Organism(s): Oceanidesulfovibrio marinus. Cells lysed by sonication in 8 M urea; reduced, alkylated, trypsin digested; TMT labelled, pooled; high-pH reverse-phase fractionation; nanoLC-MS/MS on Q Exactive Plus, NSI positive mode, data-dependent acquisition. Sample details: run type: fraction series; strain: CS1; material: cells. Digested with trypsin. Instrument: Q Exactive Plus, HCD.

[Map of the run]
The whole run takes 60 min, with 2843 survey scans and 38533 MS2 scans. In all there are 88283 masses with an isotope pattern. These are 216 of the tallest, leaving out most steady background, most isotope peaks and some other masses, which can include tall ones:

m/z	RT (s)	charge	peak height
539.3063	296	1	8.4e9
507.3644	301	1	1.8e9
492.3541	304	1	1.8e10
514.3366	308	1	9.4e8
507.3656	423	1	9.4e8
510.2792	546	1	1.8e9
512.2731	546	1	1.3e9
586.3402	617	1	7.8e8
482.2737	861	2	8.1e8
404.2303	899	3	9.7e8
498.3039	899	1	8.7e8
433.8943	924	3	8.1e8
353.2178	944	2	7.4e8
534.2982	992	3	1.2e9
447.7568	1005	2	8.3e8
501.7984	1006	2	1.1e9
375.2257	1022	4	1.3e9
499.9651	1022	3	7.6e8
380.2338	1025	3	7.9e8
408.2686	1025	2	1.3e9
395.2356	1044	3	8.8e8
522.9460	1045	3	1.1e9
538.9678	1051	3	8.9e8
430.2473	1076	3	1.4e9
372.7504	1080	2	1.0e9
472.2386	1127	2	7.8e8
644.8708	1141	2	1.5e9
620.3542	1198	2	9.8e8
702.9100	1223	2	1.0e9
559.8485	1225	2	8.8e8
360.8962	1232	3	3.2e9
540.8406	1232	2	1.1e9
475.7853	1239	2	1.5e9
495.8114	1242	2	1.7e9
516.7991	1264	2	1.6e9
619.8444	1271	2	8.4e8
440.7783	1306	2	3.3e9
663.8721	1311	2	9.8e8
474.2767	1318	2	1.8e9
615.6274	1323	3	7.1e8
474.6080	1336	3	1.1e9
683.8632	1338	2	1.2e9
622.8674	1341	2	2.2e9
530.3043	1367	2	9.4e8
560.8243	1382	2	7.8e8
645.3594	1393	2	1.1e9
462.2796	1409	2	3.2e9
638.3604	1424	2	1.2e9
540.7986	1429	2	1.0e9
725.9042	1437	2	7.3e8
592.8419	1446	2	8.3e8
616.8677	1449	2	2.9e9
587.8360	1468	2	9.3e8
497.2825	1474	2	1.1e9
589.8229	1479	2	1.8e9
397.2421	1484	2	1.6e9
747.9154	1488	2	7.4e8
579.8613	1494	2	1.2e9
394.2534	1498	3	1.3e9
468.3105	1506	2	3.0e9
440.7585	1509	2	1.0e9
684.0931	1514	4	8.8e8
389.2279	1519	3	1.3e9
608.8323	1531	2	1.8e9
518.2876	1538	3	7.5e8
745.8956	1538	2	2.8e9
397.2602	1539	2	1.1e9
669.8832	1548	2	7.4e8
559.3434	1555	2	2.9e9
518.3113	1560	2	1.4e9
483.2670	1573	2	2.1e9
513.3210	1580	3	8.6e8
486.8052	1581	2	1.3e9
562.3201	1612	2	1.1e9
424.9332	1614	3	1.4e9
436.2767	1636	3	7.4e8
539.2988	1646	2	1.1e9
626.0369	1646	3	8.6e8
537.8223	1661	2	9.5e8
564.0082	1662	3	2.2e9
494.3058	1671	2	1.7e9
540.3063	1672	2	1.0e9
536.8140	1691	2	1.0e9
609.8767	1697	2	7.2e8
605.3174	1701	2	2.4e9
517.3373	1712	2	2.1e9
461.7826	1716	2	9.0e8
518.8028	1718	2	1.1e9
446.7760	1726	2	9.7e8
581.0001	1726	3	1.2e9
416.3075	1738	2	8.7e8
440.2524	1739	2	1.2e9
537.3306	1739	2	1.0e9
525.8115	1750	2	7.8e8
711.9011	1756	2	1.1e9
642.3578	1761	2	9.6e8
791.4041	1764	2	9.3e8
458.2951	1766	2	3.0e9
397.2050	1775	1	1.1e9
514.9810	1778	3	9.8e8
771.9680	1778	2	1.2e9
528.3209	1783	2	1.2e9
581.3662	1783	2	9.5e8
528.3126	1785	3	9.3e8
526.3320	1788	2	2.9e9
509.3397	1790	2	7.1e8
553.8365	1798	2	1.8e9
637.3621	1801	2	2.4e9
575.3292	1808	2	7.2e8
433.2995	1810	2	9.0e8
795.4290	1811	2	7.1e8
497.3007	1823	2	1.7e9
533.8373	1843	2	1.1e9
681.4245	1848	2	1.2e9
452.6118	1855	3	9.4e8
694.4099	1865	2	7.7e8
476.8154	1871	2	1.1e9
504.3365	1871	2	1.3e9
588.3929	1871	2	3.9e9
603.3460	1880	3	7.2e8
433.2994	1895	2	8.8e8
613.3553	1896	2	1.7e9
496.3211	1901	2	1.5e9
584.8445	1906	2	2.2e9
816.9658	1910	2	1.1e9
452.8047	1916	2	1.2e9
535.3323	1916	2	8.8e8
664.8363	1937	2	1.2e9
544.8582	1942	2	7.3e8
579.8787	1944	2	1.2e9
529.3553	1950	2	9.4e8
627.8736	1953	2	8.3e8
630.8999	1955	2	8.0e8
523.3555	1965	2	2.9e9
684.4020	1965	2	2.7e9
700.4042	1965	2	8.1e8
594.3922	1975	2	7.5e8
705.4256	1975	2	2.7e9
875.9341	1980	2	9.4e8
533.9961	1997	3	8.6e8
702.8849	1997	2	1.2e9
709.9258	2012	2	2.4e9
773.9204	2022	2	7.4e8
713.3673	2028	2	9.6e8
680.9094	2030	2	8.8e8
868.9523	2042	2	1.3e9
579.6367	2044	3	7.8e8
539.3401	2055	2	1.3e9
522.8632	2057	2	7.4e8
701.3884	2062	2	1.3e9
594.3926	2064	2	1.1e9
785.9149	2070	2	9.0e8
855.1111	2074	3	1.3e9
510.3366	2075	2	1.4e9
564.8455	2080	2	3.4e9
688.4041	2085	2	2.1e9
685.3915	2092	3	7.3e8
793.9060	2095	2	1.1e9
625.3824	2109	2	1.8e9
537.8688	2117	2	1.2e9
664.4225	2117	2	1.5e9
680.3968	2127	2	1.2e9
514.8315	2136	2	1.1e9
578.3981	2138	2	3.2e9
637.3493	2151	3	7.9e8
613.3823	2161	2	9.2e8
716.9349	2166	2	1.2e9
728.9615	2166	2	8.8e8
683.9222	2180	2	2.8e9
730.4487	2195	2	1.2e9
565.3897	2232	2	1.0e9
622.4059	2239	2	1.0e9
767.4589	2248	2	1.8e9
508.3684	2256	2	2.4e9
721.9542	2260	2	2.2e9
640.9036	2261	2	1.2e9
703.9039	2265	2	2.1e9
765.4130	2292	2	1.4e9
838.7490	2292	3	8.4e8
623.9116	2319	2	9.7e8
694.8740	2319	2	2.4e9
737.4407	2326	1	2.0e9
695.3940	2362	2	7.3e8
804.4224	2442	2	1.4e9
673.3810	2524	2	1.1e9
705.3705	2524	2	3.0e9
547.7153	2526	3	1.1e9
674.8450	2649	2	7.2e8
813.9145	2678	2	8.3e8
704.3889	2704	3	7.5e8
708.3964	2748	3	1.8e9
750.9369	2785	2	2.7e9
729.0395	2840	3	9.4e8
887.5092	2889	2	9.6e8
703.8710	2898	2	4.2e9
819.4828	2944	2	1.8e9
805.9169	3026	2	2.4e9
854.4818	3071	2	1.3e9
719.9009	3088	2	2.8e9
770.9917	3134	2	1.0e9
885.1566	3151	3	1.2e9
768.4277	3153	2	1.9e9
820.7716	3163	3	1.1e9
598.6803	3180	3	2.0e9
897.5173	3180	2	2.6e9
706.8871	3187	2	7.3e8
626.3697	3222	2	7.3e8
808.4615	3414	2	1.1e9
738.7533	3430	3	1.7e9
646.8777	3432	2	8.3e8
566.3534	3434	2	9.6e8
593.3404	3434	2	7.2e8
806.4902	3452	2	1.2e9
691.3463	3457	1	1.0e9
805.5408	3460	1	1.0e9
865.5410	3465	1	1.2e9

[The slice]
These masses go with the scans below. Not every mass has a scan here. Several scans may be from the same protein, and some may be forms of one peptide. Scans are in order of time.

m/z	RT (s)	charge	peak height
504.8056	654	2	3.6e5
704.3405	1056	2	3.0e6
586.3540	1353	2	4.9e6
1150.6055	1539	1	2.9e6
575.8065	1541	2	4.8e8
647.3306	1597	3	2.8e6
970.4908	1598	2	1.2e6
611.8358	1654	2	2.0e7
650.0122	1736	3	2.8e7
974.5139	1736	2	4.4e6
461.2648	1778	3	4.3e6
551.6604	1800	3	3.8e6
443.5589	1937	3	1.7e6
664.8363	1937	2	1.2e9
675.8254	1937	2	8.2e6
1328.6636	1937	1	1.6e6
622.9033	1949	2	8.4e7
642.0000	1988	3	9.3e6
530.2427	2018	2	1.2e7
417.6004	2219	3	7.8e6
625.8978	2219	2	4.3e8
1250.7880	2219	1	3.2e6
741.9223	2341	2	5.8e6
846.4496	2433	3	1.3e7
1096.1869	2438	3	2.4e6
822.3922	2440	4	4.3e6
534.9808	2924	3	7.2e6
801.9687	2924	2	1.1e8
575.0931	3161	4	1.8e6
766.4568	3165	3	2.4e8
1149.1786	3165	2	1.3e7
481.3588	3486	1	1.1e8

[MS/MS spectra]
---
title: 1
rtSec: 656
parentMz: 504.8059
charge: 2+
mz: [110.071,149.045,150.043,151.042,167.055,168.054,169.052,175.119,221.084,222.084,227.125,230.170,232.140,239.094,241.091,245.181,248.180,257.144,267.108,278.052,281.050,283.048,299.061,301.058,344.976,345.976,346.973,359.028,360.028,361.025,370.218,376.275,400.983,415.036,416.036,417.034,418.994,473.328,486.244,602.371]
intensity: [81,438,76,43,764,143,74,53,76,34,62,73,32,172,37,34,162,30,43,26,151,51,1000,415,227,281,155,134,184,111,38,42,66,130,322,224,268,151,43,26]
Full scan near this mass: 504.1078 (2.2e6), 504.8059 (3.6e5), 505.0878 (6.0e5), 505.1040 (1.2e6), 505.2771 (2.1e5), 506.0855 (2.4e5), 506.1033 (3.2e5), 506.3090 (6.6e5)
What each peak is: {"y1 +K[+229.1629]": 376.275, "y2 +P": 473.328, "y3 +E": 602.371, "y4^2 +H": 370.218, "H immonium": 110.071, "intact tag": 230.170}
Top hit: LGVHEPK[+229.1629]
Conf.: 0.75

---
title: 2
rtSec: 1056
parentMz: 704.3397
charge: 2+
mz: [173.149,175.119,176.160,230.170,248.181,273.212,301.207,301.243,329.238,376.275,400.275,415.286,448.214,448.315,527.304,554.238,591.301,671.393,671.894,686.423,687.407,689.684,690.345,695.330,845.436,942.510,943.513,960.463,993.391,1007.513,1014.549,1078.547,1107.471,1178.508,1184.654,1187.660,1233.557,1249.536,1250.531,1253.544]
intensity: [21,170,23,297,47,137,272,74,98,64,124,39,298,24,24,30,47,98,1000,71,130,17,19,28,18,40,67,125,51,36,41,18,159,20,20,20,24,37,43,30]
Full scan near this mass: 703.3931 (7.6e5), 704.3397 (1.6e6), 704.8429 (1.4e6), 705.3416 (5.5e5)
What each peak is: {"y1 +R": 175.119, "y4 +GSE": 448.214, "y10": 1107.471, "y10^2": 554.238, "b1 +[+229.1629]-A": 301.207, "b6": 845.436, "b7 +D": 960.463, "b10 +GSE": 1233.557, "y9-NH3": 993.391, "a1": 273.212, "precursor-H2O^2": 695.330, "intact tag": 230.170}
Top hit: [+229.1629]-APW[+31.9898]TGADGSER
Conf.: 0.35

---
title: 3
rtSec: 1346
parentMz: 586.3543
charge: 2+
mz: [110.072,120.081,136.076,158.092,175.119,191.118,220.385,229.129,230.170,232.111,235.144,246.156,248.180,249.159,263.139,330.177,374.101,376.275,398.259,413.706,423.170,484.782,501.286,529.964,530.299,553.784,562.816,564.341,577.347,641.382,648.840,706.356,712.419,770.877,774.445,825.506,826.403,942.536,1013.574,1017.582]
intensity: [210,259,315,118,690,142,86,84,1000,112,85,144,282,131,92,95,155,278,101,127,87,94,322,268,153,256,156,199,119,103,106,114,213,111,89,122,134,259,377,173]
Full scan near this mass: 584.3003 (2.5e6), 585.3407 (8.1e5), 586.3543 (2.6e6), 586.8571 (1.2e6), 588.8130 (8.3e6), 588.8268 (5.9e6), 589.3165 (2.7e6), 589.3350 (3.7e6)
What each peak is: {"y1 +R": 175.119, "y2 +A": 246.156, "y8": 774.445, "b2 +[+229.1629]-PA": 398.259, "b5 +ATA": 641.382, "b6 +A": 712.419, "b7 +L": 825.506, "y1-NH3": 158.092, "y2-NH3": 229.129, "y3-NH3": 330.177, "precursor-H2O^2": 577.347, "intact tag": 230.170}
Top hit: [+229.1629]-PAATAALTAR
Conf.: 0.99

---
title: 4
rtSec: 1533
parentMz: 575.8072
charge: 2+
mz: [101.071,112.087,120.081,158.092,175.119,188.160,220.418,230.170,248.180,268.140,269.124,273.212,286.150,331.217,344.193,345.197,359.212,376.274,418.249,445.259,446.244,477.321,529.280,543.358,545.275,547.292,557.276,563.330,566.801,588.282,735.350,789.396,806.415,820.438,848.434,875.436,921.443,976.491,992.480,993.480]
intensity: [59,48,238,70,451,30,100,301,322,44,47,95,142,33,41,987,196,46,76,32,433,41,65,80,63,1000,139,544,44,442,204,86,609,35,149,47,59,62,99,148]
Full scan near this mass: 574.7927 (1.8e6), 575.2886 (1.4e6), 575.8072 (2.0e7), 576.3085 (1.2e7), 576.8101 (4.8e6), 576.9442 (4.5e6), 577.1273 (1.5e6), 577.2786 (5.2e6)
What each peak is: {"y1 +R": 175.119, "y4 +FLQ": 563.330, "y7 +GAD": 806.415, "b1 +[+229.1629]-N[+0.9840]": 345.197, "b4 +GAD": 588.282, "b5 +F": 735.350, "b6 +L": 848.434, "b7 +Q": 976.491, "y1-NH3": 158.092, "y2-NH3": 286.150, "a3": 445.259, "a6": 820.438, "precursor-H2O^2": 566.801, "Q immonium": 101.071, "R-NH3 immonium": 112.087, "F immonium": 120.081, "intact tag": 230.170}
Top hit: [+229.1629]-N[+0.9840]GADFLQR
Conf.: 0.99

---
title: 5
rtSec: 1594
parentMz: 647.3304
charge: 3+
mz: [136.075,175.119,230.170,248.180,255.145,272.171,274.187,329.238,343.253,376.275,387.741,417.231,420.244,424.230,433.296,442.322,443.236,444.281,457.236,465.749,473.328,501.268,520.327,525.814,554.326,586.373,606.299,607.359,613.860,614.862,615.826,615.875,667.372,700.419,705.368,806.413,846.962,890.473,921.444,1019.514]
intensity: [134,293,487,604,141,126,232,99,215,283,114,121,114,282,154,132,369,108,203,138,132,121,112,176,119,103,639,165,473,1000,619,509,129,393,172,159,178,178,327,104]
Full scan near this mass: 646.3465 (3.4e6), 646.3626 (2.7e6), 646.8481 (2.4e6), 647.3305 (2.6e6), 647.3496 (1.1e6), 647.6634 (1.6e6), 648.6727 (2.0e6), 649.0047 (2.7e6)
What each peak is: {"y1 +R": 175.119, "y2 +P": 272.171, "y4 +GN": 443.236, "y5 +Y": 606.299, "y6 +V": 705.368, "y7 +T": 806.413, "y8 +D": 921.444, "b1 +[+229.1629]-V": 329.238, "b2 +L": 442.322, "b4 +SG": 586.373, "b5 +N": 700.419, "y2-NH3": 255.145, "Y immonium": 136.075, "intact tag": 230.170}
Top hit: [+229.1629]-VLSGNM[+15.9949]TADTVYGNPR
Conf.: 0.99

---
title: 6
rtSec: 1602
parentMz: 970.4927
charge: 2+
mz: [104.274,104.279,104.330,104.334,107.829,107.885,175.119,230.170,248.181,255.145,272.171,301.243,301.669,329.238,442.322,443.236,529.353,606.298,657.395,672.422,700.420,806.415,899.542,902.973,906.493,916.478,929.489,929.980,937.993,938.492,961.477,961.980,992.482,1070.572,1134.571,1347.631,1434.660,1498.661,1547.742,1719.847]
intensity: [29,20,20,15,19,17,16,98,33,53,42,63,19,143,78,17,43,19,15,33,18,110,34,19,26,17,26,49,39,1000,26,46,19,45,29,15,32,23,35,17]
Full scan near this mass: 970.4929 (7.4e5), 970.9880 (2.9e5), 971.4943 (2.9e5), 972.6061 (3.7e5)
The same neutral mass as scan 5, in a different charge state and at about the same time. Shared peaks include that scan's b1, b2, b5, y1, y2, y4, y5 and y7.
What each peak is: {"y1 +R": 175.119, "y2 +P": 272.171, "y4 +GN": 443.236, "y5 +Y": 606.298, "y7 +TV": 806.415, "y9 +AD": 992.482, "y14": 1498.661, "b1 +[+229.1629]-V": 329.238, "b2 +L": 442.322, "b3 +S": 529.353, "b5 +GN": 700.420, "b9": 1134.571, "y2-NH3": 255.145, "y13-CH4SO": 1347.631, "y14-CH4SO": 1434.660, "y15-CH4SO": 1547.742, "b9-CH4SO": 1070.572, "a1": 301.243, "a5": 672.422, "precursor-CH4SO^2": 938.492, "precursor-H2O^2": 961.477, "precursor-NH3^2": 961.980, "intact tag": 230.170}
Top hit: [+229.1629]-VLSGNM[+15.9949]TADTVYGNPR
Conf.: 0.99

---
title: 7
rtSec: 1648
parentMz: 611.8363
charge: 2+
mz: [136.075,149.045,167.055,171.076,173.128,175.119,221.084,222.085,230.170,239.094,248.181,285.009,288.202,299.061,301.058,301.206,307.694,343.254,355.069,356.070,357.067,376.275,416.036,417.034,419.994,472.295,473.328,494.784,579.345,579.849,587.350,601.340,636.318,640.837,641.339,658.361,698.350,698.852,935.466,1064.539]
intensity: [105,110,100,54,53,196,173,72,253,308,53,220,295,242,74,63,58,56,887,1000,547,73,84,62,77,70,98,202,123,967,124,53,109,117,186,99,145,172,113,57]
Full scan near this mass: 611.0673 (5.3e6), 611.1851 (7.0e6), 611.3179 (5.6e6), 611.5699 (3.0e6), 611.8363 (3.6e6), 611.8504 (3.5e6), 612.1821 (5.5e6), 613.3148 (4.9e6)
What each peak is: {"y1 +R": 175.119, "y2 +I": 288.202, "y5 +GLE": 587.350, "b1 +[+229.1629]-A": 301.206, "b4 +YGD": 636.318, "b7 +GLE": 935.466, "Y immonium": 136.075, "intact tag": 230.170}
Top hit: [+229.1629]-AYGDGLEIR
Conf.: 0.90

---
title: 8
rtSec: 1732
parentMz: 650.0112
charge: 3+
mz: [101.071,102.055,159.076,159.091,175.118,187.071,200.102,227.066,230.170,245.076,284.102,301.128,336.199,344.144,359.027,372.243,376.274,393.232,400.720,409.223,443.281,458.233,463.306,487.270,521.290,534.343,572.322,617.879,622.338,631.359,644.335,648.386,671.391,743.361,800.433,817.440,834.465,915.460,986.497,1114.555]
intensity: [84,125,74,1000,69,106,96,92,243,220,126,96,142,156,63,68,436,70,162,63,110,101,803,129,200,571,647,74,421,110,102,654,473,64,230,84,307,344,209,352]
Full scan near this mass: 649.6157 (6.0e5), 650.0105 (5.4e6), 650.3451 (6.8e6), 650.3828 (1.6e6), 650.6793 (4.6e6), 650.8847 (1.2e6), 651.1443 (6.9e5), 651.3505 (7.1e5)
What each peak is: {"y1 +K[+229.1629]": 376.274, "y2 +S": 463.306, "y3 +A": 534.343, "y4 +N": 648.386, "y5 +W": 834.465, "b2 +[+229.1629]-AA": 372.243, "b3 +A": 443.281, "b4 +E": 572.322, "b5 +V": 671.391, "b6 +E": 800.433, "b7 +D": 915.460, "b8 +A": 986.497, "b9 +Q": 1114.555, "y4-NH3": 631.359, "y5-NH3": 817.440, "y5-NH3^2": 409.223, "precursor-NH3^3": 644.335, "int(AS)": 159.076, "int(DA)": 187.071, "int(AQ)": 200.102, "int(ED-H2O)": 227.066, "int(ED)": 245.076, "int(WN)": 301.128, "int(VED)": 344.144, "Q immonium": 101.071, "E immonium": 102.055, "W immonium": 159.091, "intact tag": 230.170}
Top hit: [+229.1629]-AAAEVEDAQWNASK[+229.1629]
Conf.: 0.99

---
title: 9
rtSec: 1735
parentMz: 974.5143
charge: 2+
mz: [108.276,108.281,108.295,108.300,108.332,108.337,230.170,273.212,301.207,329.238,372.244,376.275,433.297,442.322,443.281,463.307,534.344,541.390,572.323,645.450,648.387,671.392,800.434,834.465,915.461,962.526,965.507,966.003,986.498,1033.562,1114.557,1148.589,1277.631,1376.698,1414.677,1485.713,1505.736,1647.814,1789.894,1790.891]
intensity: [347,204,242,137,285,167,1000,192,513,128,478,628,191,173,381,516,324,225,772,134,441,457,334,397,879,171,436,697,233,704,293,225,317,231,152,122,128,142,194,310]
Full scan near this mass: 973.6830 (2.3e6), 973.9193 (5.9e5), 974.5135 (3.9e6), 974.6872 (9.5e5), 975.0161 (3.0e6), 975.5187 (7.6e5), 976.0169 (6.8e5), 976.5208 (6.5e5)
Same neutral mass as scan 8, at another charge and at about the same time. The peaks in common include scan 8's b7, b8, b9, y1, y2, y3, y4 and y5.
What each peak is: {"y1 +K[+229.1629]": 376.275, "y2 +S": 463.307, "y3 +A": 534.344, "y4 +N": 648.387, "y5 +W": 834.465, "y6 +Q": 962.526, "y7 +A": 1033.562, "y8 +D": 1148.589, "y9 +E": 1277.631, "y10 +V": 1376.698, "y11 +E": 1505.736, "y13 +AA": 1647.814, "b1 +[+229.1629]-A": 301.207, "b2 +A": 372.244, "b3 +A": 443.281, "b4 +E": 572.323, "b5 +V": 671.392, "b6 +E": 800.434, "b7 +D": 915.461, "b8 +A": 986.498, "b9 +Q": 1114.557, "b11 +WN": 1414.677, "b12 +A": 1485.713, "a1": 273.212, "precursor-H2O^2": 965.507, "precursor-NH3^2": 966.003, "intact tag": 230.170}
Top hit: [+229.1629]-AAAEVEDAQWNASK[+229.1629]
Conf.: 0.99

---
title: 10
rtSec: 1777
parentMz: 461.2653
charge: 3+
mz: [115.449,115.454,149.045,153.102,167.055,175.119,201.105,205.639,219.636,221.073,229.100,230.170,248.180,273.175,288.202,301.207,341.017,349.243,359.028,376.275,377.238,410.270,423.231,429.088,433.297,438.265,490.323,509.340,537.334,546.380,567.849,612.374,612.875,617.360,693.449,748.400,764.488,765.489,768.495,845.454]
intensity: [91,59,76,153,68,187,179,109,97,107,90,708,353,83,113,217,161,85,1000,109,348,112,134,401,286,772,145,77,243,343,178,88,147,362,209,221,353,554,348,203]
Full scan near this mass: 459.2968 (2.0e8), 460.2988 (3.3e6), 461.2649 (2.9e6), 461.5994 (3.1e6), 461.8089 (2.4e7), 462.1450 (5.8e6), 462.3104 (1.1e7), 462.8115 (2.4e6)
What each peak is: {"y1 +R": 175.119, "y2 +L": 288.202, "y5 +SEI": 617.360, "y6 +M": 748.400, "y7 +P": 845.454, "y7^2": 423.231, "b1 +[+229.1629]-A": 301.207, "b2 +H": 438.265, "b2^2": 219.636, "b3 +V": 537.334, "a2": 410.270, "a3": 509.340, "intact tag": 230.170}
Top hit: [+229.1629]-AHVPMSEILR
Conf.: 0.99

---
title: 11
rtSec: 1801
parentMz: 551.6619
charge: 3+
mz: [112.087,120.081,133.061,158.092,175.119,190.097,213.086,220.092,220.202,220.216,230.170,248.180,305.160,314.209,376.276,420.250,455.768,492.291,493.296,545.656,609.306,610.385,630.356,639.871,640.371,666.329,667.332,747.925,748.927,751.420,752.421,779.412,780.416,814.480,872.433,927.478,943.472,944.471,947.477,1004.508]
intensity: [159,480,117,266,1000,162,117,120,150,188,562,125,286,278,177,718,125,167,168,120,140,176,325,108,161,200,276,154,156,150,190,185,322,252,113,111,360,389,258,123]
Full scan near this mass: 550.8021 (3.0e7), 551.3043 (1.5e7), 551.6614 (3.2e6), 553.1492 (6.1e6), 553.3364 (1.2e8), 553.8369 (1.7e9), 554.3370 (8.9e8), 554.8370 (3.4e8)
What each peak is: {"y1 +R": 175.119, "y6": 630.356, "y8 +AI": 814.480, "b4^2": 314.209, "b6^2 +PD": 420.250, "b7^2 +A": 455.768, "b11^2": 639.871, "y1-NH3": 158.092, "b4-NH3": 610.385, "precursor-H2O^3": 545.656, "R-NH3 immonium": 112.087, "intact tag": 230.170, "b11^2+i": 640.371}
Top hit: [+229.1629]-AGIRPDAIPASLSR
Conf.: 0.90
Likely co-fragmented peptide: [+229.1629]-SYEGIFR, 2+, precursor 550.80. Ions: y4 492.291, b3 609.306, b4 666.329, b5 779.412

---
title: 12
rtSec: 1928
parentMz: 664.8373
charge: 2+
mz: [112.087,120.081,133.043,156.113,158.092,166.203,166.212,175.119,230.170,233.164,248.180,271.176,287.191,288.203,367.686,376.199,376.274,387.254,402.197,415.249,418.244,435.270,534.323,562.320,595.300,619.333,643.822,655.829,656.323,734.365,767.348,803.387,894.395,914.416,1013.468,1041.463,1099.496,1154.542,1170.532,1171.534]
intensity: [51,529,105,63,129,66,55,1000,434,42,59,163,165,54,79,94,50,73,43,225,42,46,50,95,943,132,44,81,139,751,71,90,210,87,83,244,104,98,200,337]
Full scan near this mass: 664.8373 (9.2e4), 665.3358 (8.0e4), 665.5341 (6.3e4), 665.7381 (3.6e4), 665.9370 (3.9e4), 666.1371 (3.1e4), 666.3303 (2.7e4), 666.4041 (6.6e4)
What each peak is: {"y1 +R": 175.119, "y2 +I": 288.203, "y3 +F": 435.270, "y4 +C[+57.0215]": 595.300, "y6 +GD": 767.348, "y7 +F": 914.416, "b1 +[+229.1629]-G": 287.191, "b2 +Q": 415.249, "b3 +F": 562.320, "b4 +G": 619.333, "b5 +D": 734.365, "b6 +C[+57.0215]": 894.395, "b7 +F": 1041.463, "b8 +I": 1154.542, "y1-NH3": 158.092, "y2-NH3": 271.176, "y3-NH3": 418.244, "a2": 387.254, "a3": 534.323, "a7": 1013.468, "precursor-H2O^2": 655.829, "precursor-NH3^2": 656.323, "R-NH3 immonium": 112.087, "F immonium": 120.081, "C(cam) immonium": 133.043, "intact tag": 230.170}
Top hit: [+229.1629]-GQFGDC[+57.0215]FIR
Conf.: 0.99

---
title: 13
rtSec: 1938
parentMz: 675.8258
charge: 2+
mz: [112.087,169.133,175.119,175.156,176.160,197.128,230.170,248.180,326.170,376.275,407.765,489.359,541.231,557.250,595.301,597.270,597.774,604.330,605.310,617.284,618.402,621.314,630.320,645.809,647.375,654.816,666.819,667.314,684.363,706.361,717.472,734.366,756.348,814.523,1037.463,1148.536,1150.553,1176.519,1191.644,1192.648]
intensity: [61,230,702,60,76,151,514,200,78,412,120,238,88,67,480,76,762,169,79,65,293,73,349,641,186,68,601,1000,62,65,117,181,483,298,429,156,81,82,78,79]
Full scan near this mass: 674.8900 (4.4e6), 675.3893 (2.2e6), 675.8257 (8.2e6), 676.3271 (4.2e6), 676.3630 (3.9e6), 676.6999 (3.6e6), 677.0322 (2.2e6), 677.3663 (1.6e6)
What each peak is: -
Top hit: none found

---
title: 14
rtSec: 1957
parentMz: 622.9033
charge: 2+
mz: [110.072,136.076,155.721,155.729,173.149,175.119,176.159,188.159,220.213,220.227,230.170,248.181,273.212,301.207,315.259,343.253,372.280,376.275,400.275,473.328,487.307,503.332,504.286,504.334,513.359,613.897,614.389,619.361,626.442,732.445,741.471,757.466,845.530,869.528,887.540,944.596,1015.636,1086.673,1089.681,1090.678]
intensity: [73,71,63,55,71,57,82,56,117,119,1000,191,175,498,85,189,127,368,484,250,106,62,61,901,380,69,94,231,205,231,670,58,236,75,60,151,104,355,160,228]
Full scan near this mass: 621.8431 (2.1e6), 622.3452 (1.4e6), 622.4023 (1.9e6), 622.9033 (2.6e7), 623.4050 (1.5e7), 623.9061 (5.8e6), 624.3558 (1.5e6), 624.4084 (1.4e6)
What each peak is: {"y1 +K[+229.1629]": 376.275, "y2 +Q": 504.334, "y3 +D": 619.361, "y4 +L": 732.445, "y5 +L": 845.530, "y6 +V": 944.596, "b1 +[+229.1629]-A": 301.207, "b2 +V": 400.275, "b3 +L": 513.359, "b4 +L": 626.442, "b5 +D": 741.471, "b6 +Q": 869.528, "y2-NH3": 487.307, "a1": 273.212, "a2": 372.280, "precursor-H2O^2": 613.897, "precursor-NH3^2": 614.389, "intact tag": 230.170}
Top hit: [+229.1629]-AVLLDQK[+229.1629]
Conf.: 0.99

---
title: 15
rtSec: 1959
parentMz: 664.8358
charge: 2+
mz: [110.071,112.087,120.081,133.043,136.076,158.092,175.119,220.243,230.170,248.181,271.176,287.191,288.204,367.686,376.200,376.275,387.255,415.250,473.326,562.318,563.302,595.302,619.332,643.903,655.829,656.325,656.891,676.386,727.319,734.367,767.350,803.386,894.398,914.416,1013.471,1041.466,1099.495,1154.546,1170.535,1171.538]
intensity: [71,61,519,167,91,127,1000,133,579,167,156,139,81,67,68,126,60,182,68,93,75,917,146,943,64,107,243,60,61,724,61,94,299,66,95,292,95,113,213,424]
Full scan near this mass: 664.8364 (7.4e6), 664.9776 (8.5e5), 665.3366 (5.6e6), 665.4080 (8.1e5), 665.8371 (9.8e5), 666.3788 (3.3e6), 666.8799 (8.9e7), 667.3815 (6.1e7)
The same precursor as scan 12. Shared peaks include scan 12's b6, b7, b8, y1, y2, y4, y6 and y7.
What each peak is: {"y1 +R": 175.119, "y2 +I": 288.204, "y4 +C[+57.0215]F": 595.302, "y6 +GD": 767.350, "y7 +F": 914.416, "b1 +[+229.1629]-G": 287.191, "b2 +Q": 415.250, "b3 +F": 562.318, "b5 +GD": 734.367, "b6 +C[+57.0215]": 894.398, "b7 +F": 1041.466, "b8 +I": 1154.546, "y1-NH3": 158.092, "y2-NH3": 271.176, "a2": 387.255, "a7": 1013.471, "precursor-H2O^2": 655.829, "precursor-NH3^2": 656.325, "R-NH3 immonium": 112.087, "F immonium": 120.081, "C(cam) immonium": 133.043, "intact tag": 230.170}
Top hit: [+229.1629]-GQFGDC[+57.0215]FIR
Conf.: 0.99

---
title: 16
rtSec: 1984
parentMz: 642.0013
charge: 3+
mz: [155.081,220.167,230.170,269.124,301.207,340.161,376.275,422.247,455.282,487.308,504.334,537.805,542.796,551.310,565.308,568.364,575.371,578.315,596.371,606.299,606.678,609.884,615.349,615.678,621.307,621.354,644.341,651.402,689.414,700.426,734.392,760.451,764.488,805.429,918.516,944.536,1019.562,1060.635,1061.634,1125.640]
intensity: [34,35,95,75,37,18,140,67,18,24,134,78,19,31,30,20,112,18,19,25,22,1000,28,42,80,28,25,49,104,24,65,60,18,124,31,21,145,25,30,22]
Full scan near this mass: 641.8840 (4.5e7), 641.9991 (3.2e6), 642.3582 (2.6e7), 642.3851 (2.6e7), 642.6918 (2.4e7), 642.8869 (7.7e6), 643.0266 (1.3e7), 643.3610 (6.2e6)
What each peak is: {"y5": 606.299, "b5": 700.426, "b4-H2O": 568.364, "intact tag": 230.170}
Top hit: [+229.1629]-VLSGNMTADTVYGNPR
Conf.: 0.60

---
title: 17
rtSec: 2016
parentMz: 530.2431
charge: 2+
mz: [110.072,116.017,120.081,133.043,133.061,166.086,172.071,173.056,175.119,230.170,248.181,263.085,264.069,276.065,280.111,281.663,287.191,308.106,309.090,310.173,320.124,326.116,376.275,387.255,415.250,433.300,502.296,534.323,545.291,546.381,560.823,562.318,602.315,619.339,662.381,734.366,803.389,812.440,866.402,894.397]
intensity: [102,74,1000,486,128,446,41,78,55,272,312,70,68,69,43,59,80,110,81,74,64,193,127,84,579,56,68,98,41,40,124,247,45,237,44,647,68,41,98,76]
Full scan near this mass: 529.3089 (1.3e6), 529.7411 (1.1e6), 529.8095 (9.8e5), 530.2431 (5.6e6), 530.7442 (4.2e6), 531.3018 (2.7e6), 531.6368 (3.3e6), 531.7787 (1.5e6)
Relative to scan 15, the neutral mass is about 269.19 Da lighter. The peaks in common include that scan's b1, b2, b3, b5 and b6. Shifted by that mass: that scan's y4 to 326.116 (y2 here).
What each peak is: {"y1 +F": 166.086, "y2 +C[+57.0215]": 326.116, "b1 +[+229.1629]-G": 287.191, "b2 +Q": 415.250, "b3 +F": 562.318, "b4 +G": 619.339, "b5 +D": 734.366, "b6 +C[+57.0215]": 894.397, "y2-H2O": 308.106, "b3-NH3": 545.291, "b4-NH3": 602.315, "a2": 387.255, "a3": 534.323, "a6": 866.402, "int(GD)": 173.056, "int(DC[+57.0215])": 276.065, "int(FGD)": 320.124, "F immonium": 120.081, "C(cam) immonium": 133.043, "intact tag": 230.170}
Top hit: [+229.1629]-GQFGDC[+57.0215]F
Conf.: 0.99

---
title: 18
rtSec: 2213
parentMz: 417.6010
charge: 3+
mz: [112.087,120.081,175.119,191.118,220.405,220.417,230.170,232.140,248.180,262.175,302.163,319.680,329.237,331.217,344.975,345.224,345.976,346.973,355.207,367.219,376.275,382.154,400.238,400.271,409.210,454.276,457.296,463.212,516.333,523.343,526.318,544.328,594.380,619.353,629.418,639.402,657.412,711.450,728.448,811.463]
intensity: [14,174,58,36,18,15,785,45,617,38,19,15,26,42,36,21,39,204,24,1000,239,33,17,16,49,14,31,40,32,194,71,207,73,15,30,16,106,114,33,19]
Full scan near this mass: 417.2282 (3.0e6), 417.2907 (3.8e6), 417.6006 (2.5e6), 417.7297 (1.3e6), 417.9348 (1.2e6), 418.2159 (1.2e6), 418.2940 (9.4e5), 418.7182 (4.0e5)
What each peak is: {"y1 +K[+229.1629]": 376.275, "y2 +F": 523.343, "y2^2": 262.175, "y3 +A": 594.380, "b1 +[+229.1629]-V": 329.237, "b2 +A": 400.271, "b3 +G": 457.296, "b4 +S": 544.328, "b5 +L": 657.412, "b6 +A": 728.448, "b4-H2O": 526.318, "b5-H2O": 639.402, "a4": 516.333, "a5": 629.418, "F immonium": 120.081, "intact tag": 230.170}
Top hit: [+229.1629]-VAGSLAFK[+229.1629]
Conf.: 0.99

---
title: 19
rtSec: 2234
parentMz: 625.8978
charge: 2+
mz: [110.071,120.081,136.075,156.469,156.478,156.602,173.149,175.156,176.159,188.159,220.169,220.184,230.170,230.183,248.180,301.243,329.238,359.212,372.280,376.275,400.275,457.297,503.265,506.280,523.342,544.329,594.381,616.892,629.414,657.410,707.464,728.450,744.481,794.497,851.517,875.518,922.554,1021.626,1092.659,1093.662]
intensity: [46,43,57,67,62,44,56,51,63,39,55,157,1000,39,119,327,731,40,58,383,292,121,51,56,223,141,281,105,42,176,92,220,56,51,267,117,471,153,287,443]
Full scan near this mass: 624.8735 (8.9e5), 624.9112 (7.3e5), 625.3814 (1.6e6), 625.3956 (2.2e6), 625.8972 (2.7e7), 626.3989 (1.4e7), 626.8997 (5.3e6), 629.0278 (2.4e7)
Same neutral mass as scan 18, at another charge and at about the same time. Shared peaks include that scan's b2, b3, b4, b5, b6, y1, y2 and y3.
What each peak is: {"y1 +K[+229.1629]": 376.275, "y2 +F": 523.342, "y3 +A": 594.381, "y4 +L": 707.464, "y5 +S": 794.497, "y6 +G": 851.517, "y7 +A": 922.554, "b1 +[+229.1629]-V": 329.238, "b2 +A": 400.275, "b3 +G": 457.297, "b4 +S": 544.329, "b5 +L": 657.410, "b6 +A": 728.450, "b7 +F": 875.518, "a1": 301.243, "a2": 372.280, "a5": 629.414, "precursor-H2O^2": 616.892, "F immonium": 120.081, "intact tag": 230.170}
Top hit: [+229.1629]-VAGSLAFK[+229.1629]
Conf.: 0.99

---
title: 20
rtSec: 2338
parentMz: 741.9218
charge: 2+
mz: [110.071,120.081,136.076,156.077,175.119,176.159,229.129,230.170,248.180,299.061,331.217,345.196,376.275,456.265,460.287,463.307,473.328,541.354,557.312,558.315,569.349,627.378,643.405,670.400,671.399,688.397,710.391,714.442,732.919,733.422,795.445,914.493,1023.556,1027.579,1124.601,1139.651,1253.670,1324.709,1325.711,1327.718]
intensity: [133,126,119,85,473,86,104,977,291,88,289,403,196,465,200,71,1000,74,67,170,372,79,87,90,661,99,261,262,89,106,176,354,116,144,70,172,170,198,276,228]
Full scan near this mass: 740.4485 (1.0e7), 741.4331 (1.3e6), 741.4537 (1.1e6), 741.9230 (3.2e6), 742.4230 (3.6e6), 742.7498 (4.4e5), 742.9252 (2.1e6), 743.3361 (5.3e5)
What each peak is: {"y1 +R": 175.119, "y4 +TIA": 460.287, "y6 +VE": 688.397, "y8 +PE": 914.493, "y9 +L": 1027.579, "b2 +[+229.1629]-PE": 456.265, "b3 +L": 569.349, "b5 +PE": 795.445, "b7 +VE": 1023.556, "b8 +T": 1124.601, "y2-NH3": 229.129, "a3": 541.354, "precursor-H2O^2": 732.919, "intact tag": 230.170, "precursor-H2O^2+i": 733.422}
Top hit: [+229.1629]-PELPEVETIAR
Conf.: 0.99

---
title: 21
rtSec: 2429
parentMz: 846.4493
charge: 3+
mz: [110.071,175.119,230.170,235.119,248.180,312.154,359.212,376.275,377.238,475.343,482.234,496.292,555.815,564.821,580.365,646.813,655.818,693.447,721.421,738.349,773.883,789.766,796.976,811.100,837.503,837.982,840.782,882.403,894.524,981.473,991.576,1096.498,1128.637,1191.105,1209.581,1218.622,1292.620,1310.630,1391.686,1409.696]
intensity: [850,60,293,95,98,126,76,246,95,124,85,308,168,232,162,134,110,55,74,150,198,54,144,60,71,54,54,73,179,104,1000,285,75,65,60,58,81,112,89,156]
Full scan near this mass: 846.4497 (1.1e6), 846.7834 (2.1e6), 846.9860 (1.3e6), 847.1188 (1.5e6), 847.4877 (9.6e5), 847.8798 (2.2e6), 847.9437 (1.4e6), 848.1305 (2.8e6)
What each peak is: {"y1 +K[+229.1629]": 376.275, "y3 +GF": 580.365, "y4 +L": 693.447, "y6 +GS": 837.503, "y7 +G": 894.524, "y8 +P": 991.576, "y8^2": 496.292, "y9 +H": 1128.637, "y9^2": 564.821, "y12^2 +ITV": 721.421, "b1 +[+229.1629]-E": 359.212, "b4 +YTD": 738.349, "b6 +GS": 882.403, "b7 +V": 981.473, "b8 +D": 1096.498, "b9 +I": 1209.581, "b10 +T": 1310.630, "b11 +V": 1409.696, "b12^2 +H": 773.883, "y9-H2O^2": 555.815, "b10-H2O": 1292.620, "b11-H2O": 1391.686, "int(HP)": 235.119, "H immonium": 110.071, "intact tag": 230.170}
Top hit: [+229.1629]-EYTDGSVDITVHPGGSLGFK[+229.1629]
Conf.: 0.99

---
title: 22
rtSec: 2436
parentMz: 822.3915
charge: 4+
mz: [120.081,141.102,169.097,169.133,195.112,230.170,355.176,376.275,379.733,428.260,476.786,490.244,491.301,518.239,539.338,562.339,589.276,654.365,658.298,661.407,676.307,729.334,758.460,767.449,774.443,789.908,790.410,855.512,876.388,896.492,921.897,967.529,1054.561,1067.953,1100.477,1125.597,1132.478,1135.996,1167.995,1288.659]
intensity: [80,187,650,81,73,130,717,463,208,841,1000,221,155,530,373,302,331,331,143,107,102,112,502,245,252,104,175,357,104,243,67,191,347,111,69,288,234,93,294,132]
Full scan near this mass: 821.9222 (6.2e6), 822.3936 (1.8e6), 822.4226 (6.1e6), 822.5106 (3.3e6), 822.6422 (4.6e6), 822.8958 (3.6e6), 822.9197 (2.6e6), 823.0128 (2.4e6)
What each peak is: {"y1 +K[+229.1629]": 376.275, "y2 +D": 491.301, "y3 +A": 562.339, "y4 +V": 661.407, "y5 +P": 758.460, "y5^2": 379.733, "y6 +P": 855.512, "y6^2": 428.260, "y7^2 +P": 476.786, "b15^2": 921.897, "b17^2 +YE": 1067.953, "b18^2 +E": 1132.478, "b19^2 +A": 1167.995, "int(AP-CO)": 141.102, "int(AP)": 169.097, "int(PP)": 195.112, "F immonium": 120.081, "intact tag": 230.170}
Top hit: [+229.1629]-SM[+15.9949]TGGQGTFAMEFDHYEEAPPPVADK[+229.1629]
Conf.: 0.50
Competing matches: [+229.1629]-SMTGGQGTFAM[+15.9949]EFDHYEEAPPPVADK[+229.1629] (prob. 0.40)
Too few site-determining ions to place the modification firmly.

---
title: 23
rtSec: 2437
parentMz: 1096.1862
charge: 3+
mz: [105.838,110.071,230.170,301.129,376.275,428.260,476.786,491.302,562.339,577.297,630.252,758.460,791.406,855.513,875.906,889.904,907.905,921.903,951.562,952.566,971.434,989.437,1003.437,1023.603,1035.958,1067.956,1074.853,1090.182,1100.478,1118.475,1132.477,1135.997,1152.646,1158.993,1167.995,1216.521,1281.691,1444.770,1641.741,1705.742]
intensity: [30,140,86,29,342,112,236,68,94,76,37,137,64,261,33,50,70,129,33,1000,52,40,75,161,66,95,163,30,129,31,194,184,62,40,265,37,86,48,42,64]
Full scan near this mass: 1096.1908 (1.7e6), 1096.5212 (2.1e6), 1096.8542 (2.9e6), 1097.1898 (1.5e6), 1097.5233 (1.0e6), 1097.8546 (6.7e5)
What each peak is: {"y1 +K[+229.1629]": 376.275, "y2 +D": 491.302, "y3 +A": 562.339, "y5 +PV": 758.460, "y6 +P": 855.513, "y6^2": 428.260, "y7 +P": 952.566, "y7^2": 476.786, "y8 +A": 1023.603, "y9 +E": 1152.646, "y10 +E": 1281.691, "b14": 1705.742, "b15^2 +H": 921.903, "b16^2 +Y": 1003.437, "b17^2 +E": 1067.956, "b18^2 +E": 1132.477, "b19^2 +A": 1167.995, "b20^2 +P": 1216.521, "b14-CH4SO": 1641.741, "b19-H2O^2": 1158.993, "precursor-CH4SO^3": 1074.853, "precursor-H2O^3": 1090.182, "int(HY)": 301.129, "int(PPPVAD)": 577.297, "H immonium": 110.071, "intact tag": 230.170}
Top hit: [+229.1629]-SMTGGQGTFAM[+15.9949]EFDHYEEAPPPVADK[+229.1629]
Conf.: 0.50
Competing matches: [+229.1629]-SM[+15.9949]TGGQGTFAMEFDHYEEAPPPVADK[+229.1629] (prob. 0.35)
Too few site-determining ions to place the modification firmly.

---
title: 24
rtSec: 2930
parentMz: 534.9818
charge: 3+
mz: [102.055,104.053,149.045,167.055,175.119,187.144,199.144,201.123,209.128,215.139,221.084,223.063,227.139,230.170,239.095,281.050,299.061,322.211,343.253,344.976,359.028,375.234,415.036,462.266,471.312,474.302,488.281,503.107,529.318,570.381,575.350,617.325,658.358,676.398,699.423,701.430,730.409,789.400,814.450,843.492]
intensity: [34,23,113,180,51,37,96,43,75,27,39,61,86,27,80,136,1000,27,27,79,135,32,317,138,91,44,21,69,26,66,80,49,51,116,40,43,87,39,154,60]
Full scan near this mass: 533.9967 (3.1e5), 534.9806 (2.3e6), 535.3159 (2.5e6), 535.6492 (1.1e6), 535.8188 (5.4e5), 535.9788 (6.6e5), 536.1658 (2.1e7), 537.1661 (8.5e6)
What each peak is: {"y1 +R": 175.119, "y3 +LS": 375.234, "y4 +S": 462.266, "y5 +L": 575.350, "y6 +T": 676.398, "b1 +[+229.1629]-L": 343.253, "b2 +Q": 471.312, "b3 +V": 570.381, "b4 +E": 699.423, "b5 +D": 814.450, "E immonium": 102.055, "intact tag": 230.170}
Top hit: [+229.1629]-LQVEDITLSLSR
Conf.: 0.99

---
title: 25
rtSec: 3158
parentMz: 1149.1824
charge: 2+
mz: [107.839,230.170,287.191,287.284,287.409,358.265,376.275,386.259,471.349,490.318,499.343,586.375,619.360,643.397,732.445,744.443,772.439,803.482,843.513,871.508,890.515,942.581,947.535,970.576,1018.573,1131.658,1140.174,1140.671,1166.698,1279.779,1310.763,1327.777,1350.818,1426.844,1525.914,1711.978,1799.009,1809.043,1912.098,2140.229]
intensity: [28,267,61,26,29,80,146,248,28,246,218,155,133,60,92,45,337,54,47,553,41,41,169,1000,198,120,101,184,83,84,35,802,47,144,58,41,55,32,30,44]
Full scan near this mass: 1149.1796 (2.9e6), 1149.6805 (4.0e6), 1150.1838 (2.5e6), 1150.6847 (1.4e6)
What each peak is: {"y1 +K[+229.1629]": 376.275, "y2 +N": 490.318, "y3 +E": 619.360, "y4 +L": 732.445, "y5 +A": 803.482, "y6 +S": 890.515, "y7 +G": 947.535, "y8 +A": 1018.573, "y9 +I": 1131.658, "y11 +PV": 1327.777, "y12 +V": 1426.844, "y13 +V": 1525.914, "y15 +GE": 1711.978, "y16 +S": 1799.009, "y17 +L": 1912.098, "b1 +[+229.1629]-G": 287.191, "b2 +V": 386.259, "b3 +L": 499.343, "b4 +S": 586.375, "b5 +G": 643.397, "b6 +E": 772.439, "b7 +V": 871.508, "b8 +V": 970.576, "b10 +PV": 1166.698, "b11 +I": 1279.779, "b12 +A": 1350.818, "a2": 358.265, "a3": 471.349, "a6": 744.443, "a7": 843.513, "a8": 942.581, "precursor-H2O^2": 1140.174, "precursor-NH3^2": 1140.671, "intact tag": 230.170}
Top hit: [+229.1629]-GVLSGEVVPVIAGSALENK[+229.1629]
Conf.: 0.99

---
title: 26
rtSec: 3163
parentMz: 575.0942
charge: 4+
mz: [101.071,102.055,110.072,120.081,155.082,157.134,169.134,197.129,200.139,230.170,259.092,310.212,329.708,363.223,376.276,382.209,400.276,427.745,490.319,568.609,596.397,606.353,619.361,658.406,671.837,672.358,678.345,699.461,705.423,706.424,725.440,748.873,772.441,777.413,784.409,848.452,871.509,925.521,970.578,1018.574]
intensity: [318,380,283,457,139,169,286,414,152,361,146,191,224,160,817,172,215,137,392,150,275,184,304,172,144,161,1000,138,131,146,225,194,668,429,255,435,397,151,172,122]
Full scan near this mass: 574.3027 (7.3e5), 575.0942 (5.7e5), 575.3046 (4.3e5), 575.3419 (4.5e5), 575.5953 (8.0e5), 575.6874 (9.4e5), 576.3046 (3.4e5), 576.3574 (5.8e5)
Same neutral mass as scan 25, at another charge and at about the same time. Shared peaks include scan 25's b6, b7, b8, y1, y2, y3 and y8.
What each peak is: {"y1 +K[+229.1629]": 376.276, "y2 +N": 490.319, "y3 +E": 619.361, "y8": 1018.574, "b6": 772.441, "b7 +V": 871.509, "b8 +V": 970.578, "int(PVI)": 310.212, "E immonium": 102.055, "intact tag": 230.170}
Top hit: [+229.1629]-GVLSGEVVPVIAGSALENK[+229.1629]
Conf.: 0.90

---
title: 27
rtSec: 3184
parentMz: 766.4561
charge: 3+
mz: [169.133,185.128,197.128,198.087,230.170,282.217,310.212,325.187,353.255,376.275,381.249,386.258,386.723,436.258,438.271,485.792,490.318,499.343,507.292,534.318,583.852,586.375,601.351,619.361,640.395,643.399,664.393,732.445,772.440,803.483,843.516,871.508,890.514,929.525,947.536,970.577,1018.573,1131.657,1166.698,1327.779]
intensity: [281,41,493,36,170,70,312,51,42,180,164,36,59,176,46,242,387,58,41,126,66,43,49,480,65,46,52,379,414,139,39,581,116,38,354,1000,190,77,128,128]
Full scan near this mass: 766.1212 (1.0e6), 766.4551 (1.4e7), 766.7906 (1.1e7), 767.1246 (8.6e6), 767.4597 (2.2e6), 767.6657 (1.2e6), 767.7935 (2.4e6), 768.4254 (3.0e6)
The same neutral mass as scan 26, at another charge and at about the same time. Shared peaks include that scan's b6, b7, b8, y1, y2, y3 and y8.
What each peak is: {"y1 +K[+229.1629]": 376.275, "y2 +N": 490.318, "y3 +E": 619.361, "y4 +L": 732.445, "y5 +A": 803.483, "y6 +S": 890.514, "y7 +G": 947.536, "y8 +A": 1018.573, "y9 +I": 1131.657, "y11 +PV": 1327.779, "y11^2": 664.393, "b2 +[+229.1629]-GV": 386.258, "b3 +L": 499.343, "b4 +S": 586.375, "b5 +G": 643.399, "b6 +E": 772.440, "b7 +V": 871.508, "b8 +V": 970.577, "b10 +PV": 1166.698, "y3-H2O": 601.351, "y7-H2O": 929.525, "a7": 843.516, "int(VP-CO)": 169.133, "int(IA)": 185.128, "int(VP)": 197.128, "int(PVI)": 310.212, "int(PVIA)": 381.249, "int(PVIAG)": 438.271, "intact tag": 230.170}
Top hit: [+229.1629]-GVLSGEVVPVIAGSALENK[+229.1629]
Conf.: 0.99

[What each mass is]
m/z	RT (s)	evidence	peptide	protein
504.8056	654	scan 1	LGVHEPK[+229.1629] (uncertain)	(Fe-S)-binding protein (A0A6P1ZF42), if the peptide is right
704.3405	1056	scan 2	[+229.1629]-APW[+31.9898]TGADGSER (only a guess)	fusA, if the peptide is right
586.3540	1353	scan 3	[+229.1629]-PAATAALTAR	(Fe-S)-binding protein (A0A6P1ZF42)
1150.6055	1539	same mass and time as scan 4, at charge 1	[+229.1629]-N[+0.9840]GADFLQR	ABC transporter substrate-binding protein (A0A6P1ZEA1)
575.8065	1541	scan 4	[+229.1629]-N[+0.9840]GADFLQR	ABC transporter substrate-binding protein (A0A6P1ZEA1)
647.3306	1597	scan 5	[+229.1629]-VLSGNM[+15.9949]TADTVYGNPR	fusA
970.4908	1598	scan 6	[+229.1629]-VLSGNM[+15.9949]TADTVYGNPR	fusA
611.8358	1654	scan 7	[+229.1629]-AYGDGLEIR	(Fe-S)-binding protein (A0A6P1ZF42)
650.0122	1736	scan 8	[+229.1629]-AAAEVEDAQWNASK[+229.1629]	ABC transporter substrate-binding protein (A0A6P1ZEA1)
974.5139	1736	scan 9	[+229.1629]-AAAEVEDAQWNASK[+229.1629]	ABC transporter substrate-binding protein (A0A6P1ZEA1)
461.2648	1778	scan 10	[+229.1629]-AHVPMSEILR	fusA
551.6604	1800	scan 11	[+229.1629]-AGIRPDAIPASLSR	mutM
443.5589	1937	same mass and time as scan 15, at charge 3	[+229.1629]-GQFGDC[+57.0215]FIR	fusA
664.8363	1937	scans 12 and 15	[+229.1629]-GQFGDC[+57.0215]FIR	fusA
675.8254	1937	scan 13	unassigned	-
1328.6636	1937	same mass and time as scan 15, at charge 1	[+229.1629]-GQFGDC[+57.0215]FIR	fusA
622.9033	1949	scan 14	[+229.1629]-AVLLDQK[+229.1629]	mutM
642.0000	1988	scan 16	[+229.1629]-VLSGNMTADTVYGNPR (uncertain)	fusA, if the peptide is right
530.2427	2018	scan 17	[+229.1629]-GQFGDC[+57.0215]F	fusA
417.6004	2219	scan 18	[+229.1629]-VAGSLAFK[+229.1629]	fusA
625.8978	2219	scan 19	[+229.1629]-VAGSLAFK[+229.1629]	fusA
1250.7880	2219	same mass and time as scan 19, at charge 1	[+229.1629]-VAGSLAFK[+229.1629]	fusA
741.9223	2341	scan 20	[+229.1629]-PELPEVETIAR	mutM
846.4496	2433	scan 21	[+229.1629]-EYTDGSVDITVHPGGSLGFK[+229.1629]	ABC transporter substrate-binding protein (A0A6P1ZEA1)
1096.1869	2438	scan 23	[+229.1629]-SMTGGQGTFAM[+15.9949]EFDHYEEAPPPVADK[+229.1629] (site uncertain)	fusA
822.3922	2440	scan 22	[+229.1629]-SM[+15.9949]TGGQGTFAMEFDHYEEAPPPVADK[+229.1629] (site uncertain)	fusA
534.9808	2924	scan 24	[+229.1629]-LQVEDITLSLSR	fusA
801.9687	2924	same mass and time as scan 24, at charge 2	[+229.1629]-LQVEDITLSLSR	fusA
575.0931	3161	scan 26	[+229.1629]-GVLSGEVVPVIAGSALENK[+229.1629]	fusA
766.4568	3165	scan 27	[+229.1629]-GVLSGEVVPVIAGSALENK[+229.1629]	fusA
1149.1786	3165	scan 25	[+229.1629]-GVLSGEVVPVIAGSALENK[+229.1629]	fusA
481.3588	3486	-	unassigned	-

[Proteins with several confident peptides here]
- Scans 3 and 7: 2 peptides of (Fe-S)-binding protein (DQK91_11735, A0A6P1ZF42). These scans cover residues 144-153 and 213-221 of its 374 residues. Scan 1 may belong here too.
- Scans 4, 8, 9 and 21: 3 peptides of ABC transporter substrate-binding protein (DQK91_16210, A0A6P1ZEA1). These scans cover residues 51-70, 171-178 and 255-268 of its 327 residues.
- Scans 5, 6, 10, 12, 15, 17, 18, 19, 22, 23, 24, 25, 26 and 27: 8 peptides of Elongation factor G (fusA, A0A6P1ZPD8). These scans cover residues 243-261, 320-335, 421-432, 495-503, 574-581, 635-644 and 651-676 of its 686 residues. Scans 2 and 16 may belong here too.
- Scans 11, 14 and 20: 3 peptides of Formamidopyrimidine-DNA glycosylase (mutM, A0ABX6NKI1). These scans cover residues 2-12, 162-168 and 185-198 of its 276 residues.